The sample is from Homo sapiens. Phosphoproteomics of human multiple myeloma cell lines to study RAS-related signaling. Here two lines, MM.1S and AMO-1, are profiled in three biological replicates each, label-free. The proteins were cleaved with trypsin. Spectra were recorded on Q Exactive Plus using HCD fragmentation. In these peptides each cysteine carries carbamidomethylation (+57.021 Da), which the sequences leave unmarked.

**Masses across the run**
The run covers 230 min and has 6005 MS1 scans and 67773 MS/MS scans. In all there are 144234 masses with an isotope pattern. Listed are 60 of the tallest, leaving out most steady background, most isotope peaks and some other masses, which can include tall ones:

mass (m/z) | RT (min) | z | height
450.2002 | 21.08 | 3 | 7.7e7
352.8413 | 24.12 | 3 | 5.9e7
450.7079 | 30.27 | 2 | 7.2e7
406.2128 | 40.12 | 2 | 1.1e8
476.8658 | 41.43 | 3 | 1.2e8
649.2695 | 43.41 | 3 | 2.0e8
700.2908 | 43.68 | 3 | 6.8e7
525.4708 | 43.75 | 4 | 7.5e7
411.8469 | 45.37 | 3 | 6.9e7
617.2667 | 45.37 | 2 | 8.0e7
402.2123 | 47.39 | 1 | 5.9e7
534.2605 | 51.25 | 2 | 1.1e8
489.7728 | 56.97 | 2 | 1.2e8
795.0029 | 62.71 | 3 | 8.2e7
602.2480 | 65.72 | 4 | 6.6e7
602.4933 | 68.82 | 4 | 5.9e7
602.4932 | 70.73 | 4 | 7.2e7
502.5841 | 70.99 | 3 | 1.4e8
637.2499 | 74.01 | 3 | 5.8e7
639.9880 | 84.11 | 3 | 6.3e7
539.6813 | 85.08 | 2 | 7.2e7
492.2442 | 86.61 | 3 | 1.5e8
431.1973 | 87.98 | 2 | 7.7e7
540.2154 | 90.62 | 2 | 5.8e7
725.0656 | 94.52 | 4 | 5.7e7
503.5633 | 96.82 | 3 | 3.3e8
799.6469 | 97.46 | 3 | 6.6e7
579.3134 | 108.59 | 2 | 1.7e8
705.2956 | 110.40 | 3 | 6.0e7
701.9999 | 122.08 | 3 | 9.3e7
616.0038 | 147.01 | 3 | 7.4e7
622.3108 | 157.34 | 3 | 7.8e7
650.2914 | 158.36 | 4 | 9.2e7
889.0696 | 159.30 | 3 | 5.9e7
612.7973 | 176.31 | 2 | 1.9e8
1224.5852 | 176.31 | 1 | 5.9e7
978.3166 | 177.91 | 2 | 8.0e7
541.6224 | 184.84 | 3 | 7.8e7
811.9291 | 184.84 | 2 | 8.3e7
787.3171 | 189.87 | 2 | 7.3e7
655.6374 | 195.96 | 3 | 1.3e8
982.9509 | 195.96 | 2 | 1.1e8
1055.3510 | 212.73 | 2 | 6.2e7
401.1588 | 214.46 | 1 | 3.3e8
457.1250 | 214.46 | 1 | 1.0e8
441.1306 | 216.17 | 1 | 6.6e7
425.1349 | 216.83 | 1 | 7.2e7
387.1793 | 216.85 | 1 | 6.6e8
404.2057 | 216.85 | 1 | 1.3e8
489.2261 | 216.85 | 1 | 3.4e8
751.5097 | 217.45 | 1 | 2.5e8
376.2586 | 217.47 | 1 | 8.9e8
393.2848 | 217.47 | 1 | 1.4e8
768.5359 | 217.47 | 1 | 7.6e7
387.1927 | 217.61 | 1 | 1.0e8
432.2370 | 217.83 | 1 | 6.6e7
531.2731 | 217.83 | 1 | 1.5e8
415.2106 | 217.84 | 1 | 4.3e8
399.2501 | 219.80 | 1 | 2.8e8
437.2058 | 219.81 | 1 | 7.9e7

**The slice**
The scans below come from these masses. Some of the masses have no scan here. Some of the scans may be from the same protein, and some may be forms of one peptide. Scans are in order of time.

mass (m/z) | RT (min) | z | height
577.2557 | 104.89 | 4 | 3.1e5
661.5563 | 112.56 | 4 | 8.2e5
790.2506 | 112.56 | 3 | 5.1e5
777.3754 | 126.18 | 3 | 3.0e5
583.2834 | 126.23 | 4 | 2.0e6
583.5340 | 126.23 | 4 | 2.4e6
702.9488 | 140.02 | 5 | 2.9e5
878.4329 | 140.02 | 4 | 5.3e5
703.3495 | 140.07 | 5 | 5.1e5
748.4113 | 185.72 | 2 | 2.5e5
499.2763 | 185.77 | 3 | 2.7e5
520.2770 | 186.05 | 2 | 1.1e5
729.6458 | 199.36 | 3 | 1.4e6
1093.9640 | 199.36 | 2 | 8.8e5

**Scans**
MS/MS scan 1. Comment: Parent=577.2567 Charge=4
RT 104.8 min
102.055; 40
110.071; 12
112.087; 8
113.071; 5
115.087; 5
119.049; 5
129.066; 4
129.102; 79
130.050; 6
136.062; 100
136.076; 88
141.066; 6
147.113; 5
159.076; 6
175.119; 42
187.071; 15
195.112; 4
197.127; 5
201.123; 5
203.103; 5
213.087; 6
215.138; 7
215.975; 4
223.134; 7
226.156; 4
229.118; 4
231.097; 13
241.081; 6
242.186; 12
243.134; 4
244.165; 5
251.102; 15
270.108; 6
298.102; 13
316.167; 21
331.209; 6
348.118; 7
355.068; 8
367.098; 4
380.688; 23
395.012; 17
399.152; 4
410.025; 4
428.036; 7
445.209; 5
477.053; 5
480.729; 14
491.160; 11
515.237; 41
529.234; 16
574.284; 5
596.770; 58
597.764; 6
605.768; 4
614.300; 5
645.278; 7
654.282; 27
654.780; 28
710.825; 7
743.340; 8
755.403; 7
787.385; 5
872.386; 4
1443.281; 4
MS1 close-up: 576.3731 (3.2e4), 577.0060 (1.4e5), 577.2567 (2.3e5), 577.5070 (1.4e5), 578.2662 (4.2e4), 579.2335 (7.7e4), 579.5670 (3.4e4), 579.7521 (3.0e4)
What it could be:
#1 LKTEEGEIDYS[Phospho]AEEGENRR via the M+1 peak - secure
Labelled peaks: Imm-E (102.06), Imm-R-NH3 (112.09), Imm-Y (136.08), y1 (175.12), y3²⁺ (223.13), b2 (242.19), y5²⁺ (316.17), y6²⁺ (380.69), y7²⁺ (445.21), y8²⁺ (480.73), y9-H3PO4²⁺ (515.24), y10-H3PO4²⁺ (596.77), y5-NH3 (614.30), y11-H3PO4²⁺ (654.28), y11-H3PO4²⁺ isotope (654.78), y12-H3PO4²⁺ (710.83), y6-NH3 (743.34), b7 (787.39), y7-NH3 (872.39)

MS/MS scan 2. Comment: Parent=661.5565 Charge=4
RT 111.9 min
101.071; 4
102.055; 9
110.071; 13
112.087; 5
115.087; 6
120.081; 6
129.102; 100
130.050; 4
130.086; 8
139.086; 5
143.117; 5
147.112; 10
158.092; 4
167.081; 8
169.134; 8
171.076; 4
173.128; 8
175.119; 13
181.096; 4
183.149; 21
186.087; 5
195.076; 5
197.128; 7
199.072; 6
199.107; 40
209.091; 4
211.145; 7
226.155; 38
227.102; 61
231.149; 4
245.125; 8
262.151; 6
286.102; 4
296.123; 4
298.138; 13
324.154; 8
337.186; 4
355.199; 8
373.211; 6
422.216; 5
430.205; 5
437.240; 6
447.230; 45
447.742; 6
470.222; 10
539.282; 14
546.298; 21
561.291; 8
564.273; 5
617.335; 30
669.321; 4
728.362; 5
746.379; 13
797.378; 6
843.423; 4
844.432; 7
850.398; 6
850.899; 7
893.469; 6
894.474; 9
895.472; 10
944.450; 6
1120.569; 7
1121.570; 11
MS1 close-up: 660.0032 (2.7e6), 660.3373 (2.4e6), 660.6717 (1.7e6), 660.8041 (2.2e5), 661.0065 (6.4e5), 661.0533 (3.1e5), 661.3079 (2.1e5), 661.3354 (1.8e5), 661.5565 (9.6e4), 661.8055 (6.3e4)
What it could be: unknown

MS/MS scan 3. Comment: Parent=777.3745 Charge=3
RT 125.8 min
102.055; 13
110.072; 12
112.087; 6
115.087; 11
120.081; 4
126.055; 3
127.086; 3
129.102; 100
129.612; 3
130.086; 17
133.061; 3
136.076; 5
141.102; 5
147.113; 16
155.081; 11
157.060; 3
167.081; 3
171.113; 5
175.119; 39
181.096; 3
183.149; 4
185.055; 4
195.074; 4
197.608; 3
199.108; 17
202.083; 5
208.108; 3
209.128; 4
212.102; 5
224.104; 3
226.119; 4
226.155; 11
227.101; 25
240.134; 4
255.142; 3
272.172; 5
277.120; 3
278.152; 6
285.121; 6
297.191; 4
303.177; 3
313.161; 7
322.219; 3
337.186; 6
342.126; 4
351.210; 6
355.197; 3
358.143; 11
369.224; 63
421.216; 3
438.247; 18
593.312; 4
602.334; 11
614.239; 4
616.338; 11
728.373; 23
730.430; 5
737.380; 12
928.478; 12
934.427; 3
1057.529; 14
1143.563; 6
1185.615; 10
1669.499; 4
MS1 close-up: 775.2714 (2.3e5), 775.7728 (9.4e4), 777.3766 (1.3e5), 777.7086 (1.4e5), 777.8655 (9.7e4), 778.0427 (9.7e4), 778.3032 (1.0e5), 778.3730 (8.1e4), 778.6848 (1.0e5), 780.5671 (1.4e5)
What it could be:
#1 KPEMFETAIKESTSSKS[Phospho]PPR - probable
Labelled peaks: Imm-E (102.06), Imm-R-NH3 (112.09), Imm-F (120.08), y1 (175.12), b2-NH3 (209.13), b2 (226.16), y2-NH3 (255.14), y2 (272.17), b3-H2O (337.19), b3 (355.20), int. PEM (358.14), y3 (369.22), y4-H3PO4 (438.25), y11-H3PO4²⁺ (593.31), y9-H3PO4 (928.48), b8 (934.43), y10-H3PO4 (1057.53), y11-H3PO4 (1185.62)

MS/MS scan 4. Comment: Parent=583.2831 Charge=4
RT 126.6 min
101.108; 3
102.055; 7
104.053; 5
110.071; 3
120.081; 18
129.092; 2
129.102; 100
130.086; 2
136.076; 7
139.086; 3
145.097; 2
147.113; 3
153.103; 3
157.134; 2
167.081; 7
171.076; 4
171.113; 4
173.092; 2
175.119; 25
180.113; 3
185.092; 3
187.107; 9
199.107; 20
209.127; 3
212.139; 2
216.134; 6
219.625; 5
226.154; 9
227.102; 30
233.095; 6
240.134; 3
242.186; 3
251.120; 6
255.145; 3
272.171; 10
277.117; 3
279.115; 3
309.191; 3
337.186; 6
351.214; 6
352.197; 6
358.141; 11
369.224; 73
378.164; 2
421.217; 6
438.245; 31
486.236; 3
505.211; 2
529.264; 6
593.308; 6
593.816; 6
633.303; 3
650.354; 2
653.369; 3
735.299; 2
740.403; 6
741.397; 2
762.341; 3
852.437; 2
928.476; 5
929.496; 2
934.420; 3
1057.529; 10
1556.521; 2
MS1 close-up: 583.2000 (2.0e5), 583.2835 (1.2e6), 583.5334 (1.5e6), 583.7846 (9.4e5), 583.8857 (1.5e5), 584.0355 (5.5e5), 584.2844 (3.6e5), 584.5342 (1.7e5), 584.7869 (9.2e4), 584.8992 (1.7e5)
The same neutral mass as scan 3, at another charge. The peaks in common include that scan's b2, b8, y1, y2 and y3.
What it could be:
#1 KPEMFETAIKESTSSKS[Phospho]PPR - secure
Labelled peaks: a1 (101.11), Imm-E (102.06), Imm-M (104.05), Imm-F (120.08), int. TA-CO (145.10), int. TA (173.09), y1 (175.12), int. PE-CO (199.11), b2-NH3 (209.13), int. SK (216.13), y4-H3PO4²⁺ (219.63), b2 (226.15), int. PE (227.10), int. IK (242.19), y6³⁺ (251.12), y2-NH3 (255.15), y2 (272.17), int. FE (277.12), int. MF (279.12), b3-H2O (337.19), y3-H2O (351.21), y3-NH3 (352.20), int. PEM (358.14), y3 (369.22), int. FET (378.16), y4-H3PO4 (438.25), b4 (486.24), y9-NH3²⁺ (505.21), y10-H3PO4²⁺ (529.26), y11-H3PO4²⁺ (593.31), b5 (633.30), y6-H3PO4 (653.37), int. PEMFET (735.30), y7-H3PO4 (740.40), b6 (762.34), y9-H3PO4 (928.48), b8 (934.42), y10-H3PO4 (1057.53)

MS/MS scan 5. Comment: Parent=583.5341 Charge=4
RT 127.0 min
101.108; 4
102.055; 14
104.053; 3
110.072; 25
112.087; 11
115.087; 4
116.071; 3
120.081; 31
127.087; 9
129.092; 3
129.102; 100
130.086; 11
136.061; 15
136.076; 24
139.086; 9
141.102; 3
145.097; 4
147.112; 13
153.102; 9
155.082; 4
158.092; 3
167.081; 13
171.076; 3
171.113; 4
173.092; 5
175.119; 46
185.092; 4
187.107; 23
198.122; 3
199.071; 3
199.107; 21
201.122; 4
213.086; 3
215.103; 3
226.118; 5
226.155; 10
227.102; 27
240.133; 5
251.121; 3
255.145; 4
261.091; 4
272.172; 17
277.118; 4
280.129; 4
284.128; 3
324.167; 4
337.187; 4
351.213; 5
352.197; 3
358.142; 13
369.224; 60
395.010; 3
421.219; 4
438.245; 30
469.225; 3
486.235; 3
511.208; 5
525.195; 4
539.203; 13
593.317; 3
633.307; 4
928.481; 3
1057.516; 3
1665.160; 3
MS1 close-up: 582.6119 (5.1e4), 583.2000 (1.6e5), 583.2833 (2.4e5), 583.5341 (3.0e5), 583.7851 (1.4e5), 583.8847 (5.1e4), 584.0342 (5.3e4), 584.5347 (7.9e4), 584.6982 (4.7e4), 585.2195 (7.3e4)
What it could be:
#1 KPEMFETAIKESTSSKS[Phospho]PPR via the M+1 peak - probable
Labelled peaks: a1 (101.11), Imm-E (102.06), Imm-M (104.05), Imm-R-NH3 (112.09), Imm-F (120.08), y1-NH3 (158.09), y1 (175.12), b2 (226.16), y6³⁺ (251.12), y2-NH3 (255.15), y2 (272.17), y7³⁺ (280.13), b3-H2O (337.19), y3-H2O (351.21), y3-NH3 (352.20), int. PEM (358.14), y3 (369.22), y4-H3PO4 (438.25), b4 (486.24), y11-H3PO4²⁺ (593.32), b5 (633.31), y9-H3PO4 (928.48), y10-H3PO4 (1057.52)

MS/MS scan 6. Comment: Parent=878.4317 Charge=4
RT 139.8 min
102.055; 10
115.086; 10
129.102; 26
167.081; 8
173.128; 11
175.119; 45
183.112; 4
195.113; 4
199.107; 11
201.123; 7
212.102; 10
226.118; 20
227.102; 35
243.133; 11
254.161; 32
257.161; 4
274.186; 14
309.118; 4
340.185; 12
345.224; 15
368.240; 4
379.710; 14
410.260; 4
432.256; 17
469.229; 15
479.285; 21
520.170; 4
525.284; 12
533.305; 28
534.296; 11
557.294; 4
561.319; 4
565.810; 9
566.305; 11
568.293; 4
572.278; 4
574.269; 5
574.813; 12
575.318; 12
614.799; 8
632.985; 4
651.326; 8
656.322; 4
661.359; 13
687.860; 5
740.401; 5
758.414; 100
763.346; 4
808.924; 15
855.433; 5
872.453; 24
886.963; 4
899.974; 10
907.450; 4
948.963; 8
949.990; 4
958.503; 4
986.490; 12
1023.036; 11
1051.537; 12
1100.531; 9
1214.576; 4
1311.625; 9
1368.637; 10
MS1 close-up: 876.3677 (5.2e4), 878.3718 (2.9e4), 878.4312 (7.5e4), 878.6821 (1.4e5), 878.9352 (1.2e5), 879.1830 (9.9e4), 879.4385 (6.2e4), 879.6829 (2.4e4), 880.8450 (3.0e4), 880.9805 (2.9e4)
What it could be:
#1 RPRS[Phospho]PGSNSKVPEIEVTVEGPNNNNPQTSAVR - probable
Labelled peaks: Imm-E (102.06), int. VT-CO (173.13), y1 (175.12), int. VT-H2O (183.11), int. PE-CO (199.11), int. VT (201.12), int. PN (212.10), int. PQ (226.12), int. PE (227.10), int. EI (243.13), b2 (254.16), y2-NH3 (257.16), y2 (274.19), int. PEI (340.19), y3 (345.22), y7²⁺ (379.71), b3 (410.26), y4 (432.26), int. PEIE (469.23), b4-H3PO4 (479.29), b10-H3PO4²⁺ (525.28), y5 (533.31), int. PEIEV (568.29), b15³⁺ (572.28), b10²⁺ (574.27), b11-H3PO4²⁺ (574.81), b11-H3PO4²⁺ isotope (575.32), b11-H2O²⁺ (614.80), y12²⁺ (656.32), y6 (661.36), b13-H3PO4²⁺ (687.86), y7-H2O (740.40), y7 (758.41), b15-H3PO4²⁺ (808.92), y8-NH3 (855.43), y8 (872.45), b16²⁺ (907.45), b17-H2O²⁺ (948.96), b18-H3PO4²⁺ (958.50), y9 (986.49), b19-H3PO4²⁺ (1023.04), b20-H3PO4²⁺ (1051.54), y10 (1100.53), y11 (1214.58), y12 (1311.63), y13 (1368.64)

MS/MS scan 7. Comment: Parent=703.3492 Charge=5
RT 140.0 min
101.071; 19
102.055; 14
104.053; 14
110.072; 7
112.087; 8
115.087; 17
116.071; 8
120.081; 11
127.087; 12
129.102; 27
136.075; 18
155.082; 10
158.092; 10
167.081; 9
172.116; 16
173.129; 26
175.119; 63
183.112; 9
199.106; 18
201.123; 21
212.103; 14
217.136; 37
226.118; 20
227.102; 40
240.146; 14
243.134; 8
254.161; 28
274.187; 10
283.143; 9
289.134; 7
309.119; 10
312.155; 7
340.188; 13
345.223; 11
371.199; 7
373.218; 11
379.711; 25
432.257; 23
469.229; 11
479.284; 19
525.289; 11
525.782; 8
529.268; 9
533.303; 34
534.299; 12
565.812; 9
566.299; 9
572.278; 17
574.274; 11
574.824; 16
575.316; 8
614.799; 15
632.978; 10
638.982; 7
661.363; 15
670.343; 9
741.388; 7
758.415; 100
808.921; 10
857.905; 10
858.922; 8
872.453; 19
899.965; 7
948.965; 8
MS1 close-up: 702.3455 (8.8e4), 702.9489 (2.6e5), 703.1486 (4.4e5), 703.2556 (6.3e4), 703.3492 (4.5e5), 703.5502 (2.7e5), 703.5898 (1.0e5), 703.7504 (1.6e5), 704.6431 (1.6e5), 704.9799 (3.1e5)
What it could be:
#1 RPRS[Phospho]PGSNSKVPEIEVTVEGPNNNNPQTSAVR via the M+2 peak - favoured
Labelled peaks: Imm-Q (101.07), Imm-E (102.06), Imm-R-NH3 (112.09), int. PG-CO (127.09), int. PG (155.08), y1-NH3 (158.09), int. VT-CO (173.13), y1 (175.12), int. VT-H2O (183.11), int. PE-CO (199.11), int. VT (201.12), int. PN (212.10), int. PQ (226.12), int. PE (227.10), b4-H3PO4²⁺ (240.15), int. EI (243.13), b2 (254.16), y2 (274.19), b4²⁺ (289.13), int. PEI (340.19), y3 (345.22), y7-NH3²⁺ (371.20), y7²⁺ (379.71), y4 (432.26), int. PEIE (469.23), b4-H3PO4 (479.28), b10-H3PO4²⁺ (525.29), b14³⁺ (529.27), y5 (533.30), b15³⁺ (572.28), b10²⁺ (574.27), b11-H3PO4²⁺ (574.82), b11-H2O²⁺ (614.80), b17³⁺ (638.98), y6 (661.36), y7-NH3 (741.39), y7 (758.42), b15-H3PO4²⁺ (808.92), b15²⁺ (857.91), y8 (872.45), b17-H2O²⁺ (948.97)

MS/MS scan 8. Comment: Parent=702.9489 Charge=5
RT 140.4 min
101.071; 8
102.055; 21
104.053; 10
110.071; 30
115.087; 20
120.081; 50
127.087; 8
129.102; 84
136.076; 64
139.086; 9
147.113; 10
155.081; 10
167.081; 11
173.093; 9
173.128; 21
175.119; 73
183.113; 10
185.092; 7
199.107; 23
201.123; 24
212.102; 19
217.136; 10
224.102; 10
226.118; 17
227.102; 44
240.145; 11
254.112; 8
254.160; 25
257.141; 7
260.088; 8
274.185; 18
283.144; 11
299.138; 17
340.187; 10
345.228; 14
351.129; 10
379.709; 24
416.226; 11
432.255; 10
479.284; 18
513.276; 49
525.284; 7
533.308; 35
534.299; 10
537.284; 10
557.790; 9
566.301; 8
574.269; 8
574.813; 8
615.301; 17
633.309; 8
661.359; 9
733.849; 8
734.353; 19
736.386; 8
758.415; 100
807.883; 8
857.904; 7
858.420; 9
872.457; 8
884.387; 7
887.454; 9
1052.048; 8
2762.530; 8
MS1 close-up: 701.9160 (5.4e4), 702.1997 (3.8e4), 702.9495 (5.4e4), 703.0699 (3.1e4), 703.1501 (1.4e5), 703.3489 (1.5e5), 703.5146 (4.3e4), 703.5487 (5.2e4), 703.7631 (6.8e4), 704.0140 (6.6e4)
The same neutral mass as scan 6, in a different charge state. The peaks in common include that scan's y2, y3, y4, y5, y6, y7, y7²⁺ and y8.
What it could be:
#1 RPRS[Phospho]PGSNSKVPEIEVTVEGPNNNNPQTSAVR - probable
Labelled peaks: Imm-Q (101.07), Imm-E (102.06), y1 (175.12), b4-H3PO4²⁺ (240.15), b2 (254.16), y2 (274.19), int. PEI (340.19), y3 (345.23), y7²⁺ (379.71), y4 (432.26), b4-H3PO4 (479.28), b10-H3PO4²⁺ (525.28), y5 (533.31), b10²⁺ (574.27), b11-H3PO4²⁺ (574.81), b11-NH3²⁺ (615.30), y6 (661.36), y7 (758.42), b15²⁺ (857.90), y8 (872.46)

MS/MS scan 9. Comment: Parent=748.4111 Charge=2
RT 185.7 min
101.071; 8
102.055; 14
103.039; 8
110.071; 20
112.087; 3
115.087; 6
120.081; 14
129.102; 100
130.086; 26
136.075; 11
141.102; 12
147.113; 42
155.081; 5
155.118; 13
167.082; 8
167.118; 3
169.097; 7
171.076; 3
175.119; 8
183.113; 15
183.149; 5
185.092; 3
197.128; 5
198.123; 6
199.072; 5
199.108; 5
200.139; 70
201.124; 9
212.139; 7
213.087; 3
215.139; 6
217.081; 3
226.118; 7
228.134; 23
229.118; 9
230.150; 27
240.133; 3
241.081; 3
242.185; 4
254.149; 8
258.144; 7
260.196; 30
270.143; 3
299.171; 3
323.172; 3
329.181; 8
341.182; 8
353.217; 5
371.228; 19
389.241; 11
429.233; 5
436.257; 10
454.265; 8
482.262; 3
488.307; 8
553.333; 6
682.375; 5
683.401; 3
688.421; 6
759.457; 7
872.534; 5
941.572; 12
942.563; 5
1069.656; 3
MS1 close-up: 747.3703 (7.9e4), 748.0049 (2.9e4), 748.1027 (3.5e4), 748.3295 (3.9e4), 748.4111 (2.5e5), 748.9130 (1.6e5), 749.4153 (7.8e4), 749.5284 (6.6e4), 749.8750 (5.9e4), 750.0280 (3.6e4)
What it could be:
#1 NITKS[Phospho]LASLVEIK - secure
Labelled peaks: Imm-E (102.06), y1-H2O (129.10), y1-NH3 (130.09), y1 (147.11), a2 (200.14), b2 (228.13), y2-H2O (242.19), y2 (260.20), b3 (329.18), y3-H2O (371.23), y3 (389.24), int. SLVE (429.23), y4 (488.31), y6 (688.42), y7 (759.46), y9-H3PO4 (941.57), y10-H3PO4 (1069.66)

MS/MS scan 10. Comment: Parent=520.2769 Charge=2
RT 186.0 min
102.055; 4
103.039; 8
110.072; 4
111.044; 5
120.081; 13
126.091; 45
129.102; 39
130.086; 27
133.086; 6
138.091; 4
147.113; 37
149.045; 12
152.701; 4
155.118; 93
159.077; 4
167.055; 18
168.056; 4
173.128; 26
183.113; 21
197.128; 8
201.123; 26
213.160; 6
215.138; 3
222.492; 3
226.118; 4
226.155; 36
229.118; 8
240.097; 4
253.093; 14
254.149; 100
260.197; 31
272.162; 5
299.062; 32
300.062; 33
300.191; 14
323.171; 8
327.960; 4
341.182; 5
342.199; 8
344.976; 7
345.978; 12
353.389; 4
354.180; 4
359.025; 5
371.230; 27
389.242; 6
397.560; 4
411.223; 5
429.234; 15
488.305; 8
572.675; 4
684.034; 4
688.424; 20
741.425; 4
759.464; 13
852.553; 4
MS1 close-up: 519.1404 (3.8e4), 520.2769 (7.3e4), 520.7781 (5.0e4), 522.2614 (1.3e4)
Against scan 9, this peptide measures about 456.27 Da lighter. The peaks in common include that scan's y1, y2, y3, y4, y6 and y7.
What it could be:
#1 S[Phospho]LASLVEIK - secure
Labelled peaks: Imm-E (102.06), y1-H2O (129.10), y1-NH3 (130.09), y1 (147.11), b2-H3PO4 (183.11), a2 (253.09), b3-H3PO4 (254.15), y2 (260.20), int. LAS (272.16), int. SLV (300.19), b4-H3PO4 (341.18), y3-H2O (371.23), y3 (389.24), int. SLVE (429.23), y4 (488.31), y6 (688.42), y7 (759.46)

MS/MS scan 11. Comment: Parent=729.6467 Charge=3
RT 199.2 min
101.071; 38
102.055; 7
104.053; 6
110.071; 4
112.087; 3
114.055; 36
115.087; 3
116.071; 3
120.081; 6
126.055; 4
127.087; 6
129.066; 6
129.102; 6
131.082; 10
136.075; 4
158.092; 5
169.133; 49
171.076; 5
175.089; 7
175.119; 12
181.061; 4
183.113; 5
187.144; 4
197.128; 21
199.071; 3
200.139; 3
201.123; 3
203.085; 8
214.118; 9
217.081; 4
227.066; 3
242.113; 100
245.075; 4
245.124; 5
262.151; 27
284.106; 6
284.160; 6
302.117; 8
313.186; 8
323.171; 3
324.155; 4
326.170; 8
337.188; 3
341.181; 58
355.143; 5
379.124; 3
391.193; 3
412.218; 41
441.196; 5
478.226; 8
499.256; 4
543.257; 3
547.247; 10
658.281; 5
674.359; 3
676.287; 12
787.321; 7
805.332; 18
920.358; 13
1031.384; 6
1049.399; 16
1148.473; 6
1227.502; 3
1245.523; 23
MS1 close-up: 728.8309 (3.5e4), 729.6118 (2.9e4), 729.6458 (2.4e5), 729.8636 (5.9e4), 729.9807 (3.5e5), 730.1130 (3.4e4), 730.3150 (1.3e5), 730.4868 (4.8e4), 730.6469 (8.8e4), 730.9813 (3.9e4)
What it could be:
#1 [Acetyl]-AQVAMSTLPVEDEES[Phospho]SESR - secure
Labelled peaks: Imm-Q (101.07), Imm-E (102.06), Imm-M (104.05), Imm-R-NH3 (112.09), b1 (114.06), y1-NH3 (158.09), int. PV-CO (169.13), int. AM-CO (175.09), y1 (175.12), int. PV (197.13), int. SE-H2O (199.07), int. AM (203.09), a2 (214.12), int. SE (217.08), int. ED-H2O (227.07), b2 (242.11), int. ED (245.08), y2-NH3 (245.12), y2 (262.15), a3 (313.19), b3-H2O (323.17), b3-NH3 (324.16), int. PVE (326.17), b3 (341.18), y6-NH3²⁺ (379.12), y3 (391.19), b4 (412.22), int. PVED (441.20), y4 (478.23), b5 (543.26), y5-H3PO4 (547.25), y6-H3PO4 (676.29), y7-H3PO4 (805.33), y8-H3PO4 (920.36), y9-H3PO4 (1049.40), y10-H3PO4 (1148.47), y11-H3PO4 (1245.52)

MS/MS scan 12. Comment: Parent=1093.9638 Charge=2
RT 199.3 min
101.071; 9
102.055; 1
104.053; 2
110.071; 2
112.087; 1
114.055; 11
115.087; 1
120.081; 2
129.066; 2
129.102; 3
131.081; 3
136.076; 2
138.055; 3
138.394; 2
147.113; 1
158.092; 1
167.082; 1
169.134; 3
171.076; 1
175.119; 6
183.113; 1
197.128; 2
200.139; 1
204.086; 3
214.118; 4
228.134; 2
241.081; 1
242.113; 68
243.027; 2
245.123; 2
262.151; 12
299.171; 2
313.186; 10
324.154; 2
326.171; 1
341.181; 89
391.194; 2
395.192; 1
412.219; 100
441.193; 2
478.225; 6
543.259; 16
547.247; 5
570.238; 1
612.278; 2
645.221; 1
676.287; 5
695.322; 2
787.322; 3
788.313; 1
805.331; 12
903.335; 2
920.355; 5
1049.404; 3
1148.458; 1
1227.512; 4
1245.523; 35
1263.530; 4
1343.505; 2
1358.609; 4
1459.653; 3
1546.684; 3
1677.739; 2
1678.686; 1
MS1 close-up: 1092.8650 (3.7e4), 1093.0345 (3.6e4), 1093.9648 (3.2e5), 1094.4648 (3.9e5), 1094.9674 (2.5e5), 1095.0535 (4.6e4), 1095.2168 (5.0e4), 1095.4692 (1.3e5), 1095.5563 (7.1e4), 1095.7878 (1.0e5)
The same neutral mass as scan 11, in a different charge state and at about the same time. The peaks in common include scan 11's b2, b3, b4, b5, y1, y2, y3 and y4.
What it could be:
#1 [Acetyl]-AQVAMSTLPVEDEES[Phospho]SESR - secure
Labelled peaks: Imm-Q (101.07), Imm-E (102.06), Imm-M (104.05), Imm-R-NH3 (112.09), b1 (114.06), y1-NH3 (158.09), int. PV-CO (169.13), y1 (175.12), int. PV (197.13), int. QV-CO (200.14), a2 (214.12), int. QV (228.13), b2 (242.11), y2-NH3 (245.12), y2 (262.15), int. QVA (299.17), a3 (313.19), b3-NH3 (324.15), int. PVE (326.17), b3 (341.18), y3 (391.19), b4-NH3 (395.19), b4 (412.22), y4 (478.23), b5 (543.26), y5-H3PO4 (547.25), int. PVEDE (570.24), b6-H2O (612.28), y5 (645.22), y6-H3PO4 (676.29), y7-H3PO4 (805.33), y8-H3PO4 (920.36), y9-H3PO4 (1049.40), y11-H3PO4 (1245.52), y11 (1343.51), y12-H3PO4 (1358.61), y13-H3PO4 (1459.65), y14-H3PO4 (1546.68), y15-H3PO4 (1677.74)

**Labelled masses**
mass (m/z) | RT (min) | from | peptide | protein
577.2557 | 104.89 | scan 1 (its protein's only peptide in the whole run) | LKTEEGEIDYS[Phospho]AEEGENRR via the M+1 peak | HNRNPLL (rests on one peptide)
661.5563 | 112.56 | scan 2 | unknown | -
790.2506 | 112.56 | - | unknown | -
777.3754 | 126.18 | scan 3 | KPEMFETAIKESTSSKS[Phospho]PPR | GTF2I
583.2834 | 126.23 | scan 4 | KPEMFETAIKESTSSKS[Phospho]PPR | GTF2I
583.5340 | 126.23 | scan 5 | KPEMFETAIKESTSSKS[Phospho]PPR via the M+1 peak | GTF2I
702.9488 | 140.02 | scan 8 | RPRS[Phospho]PGSNSKVPEIEVTVEGPNNNNPQTSAVR | GTF2I
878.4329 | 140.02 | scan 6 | RPRS[Phospho]PGSNSKVPEIEVTVEGPNNNNPQTSAVR | GTF2I
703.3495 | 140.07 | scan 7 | RPRS[Phospho]PGSNSKVPEIEVTVEGPNNNNPQTSAVR via the M+2 peak (uncertain) | GTF2I, if the peptide is right
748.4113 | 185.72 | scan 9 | NITKS[Phospho]LASLVEIK | KIF21B
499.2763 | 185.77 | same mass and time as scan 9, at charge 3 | NITKS[Phospho]LASLVEIK | KIF21B
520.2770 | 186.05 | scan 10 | S[Phospho]LASLVEIK | KIF21B
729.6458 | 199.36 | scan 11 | [Acetyl]-AQVAMSTLPVEDEES[Phospho]SESR | GTF2I
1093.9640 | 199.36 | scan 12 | [Acetyl]-AQVAMSTLPVEDEES[Phospho]SESR | GTF2I

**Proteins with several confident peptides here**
- Scans 3, 4, 5, 6, 8, 11 and 12: 3 peptides of General transcription factor II-I (GTF2I, P78347). These scans cover residues 2-20, 671-702 and 807-826 of its 998 residues. Scan 7 may belong here too.
- Scans 9 and 10: 2 peptides of Kinesin-like protein KIF21B (KIF21B, O75037). These scans cover residues 1163-1175 of its 1637 residues.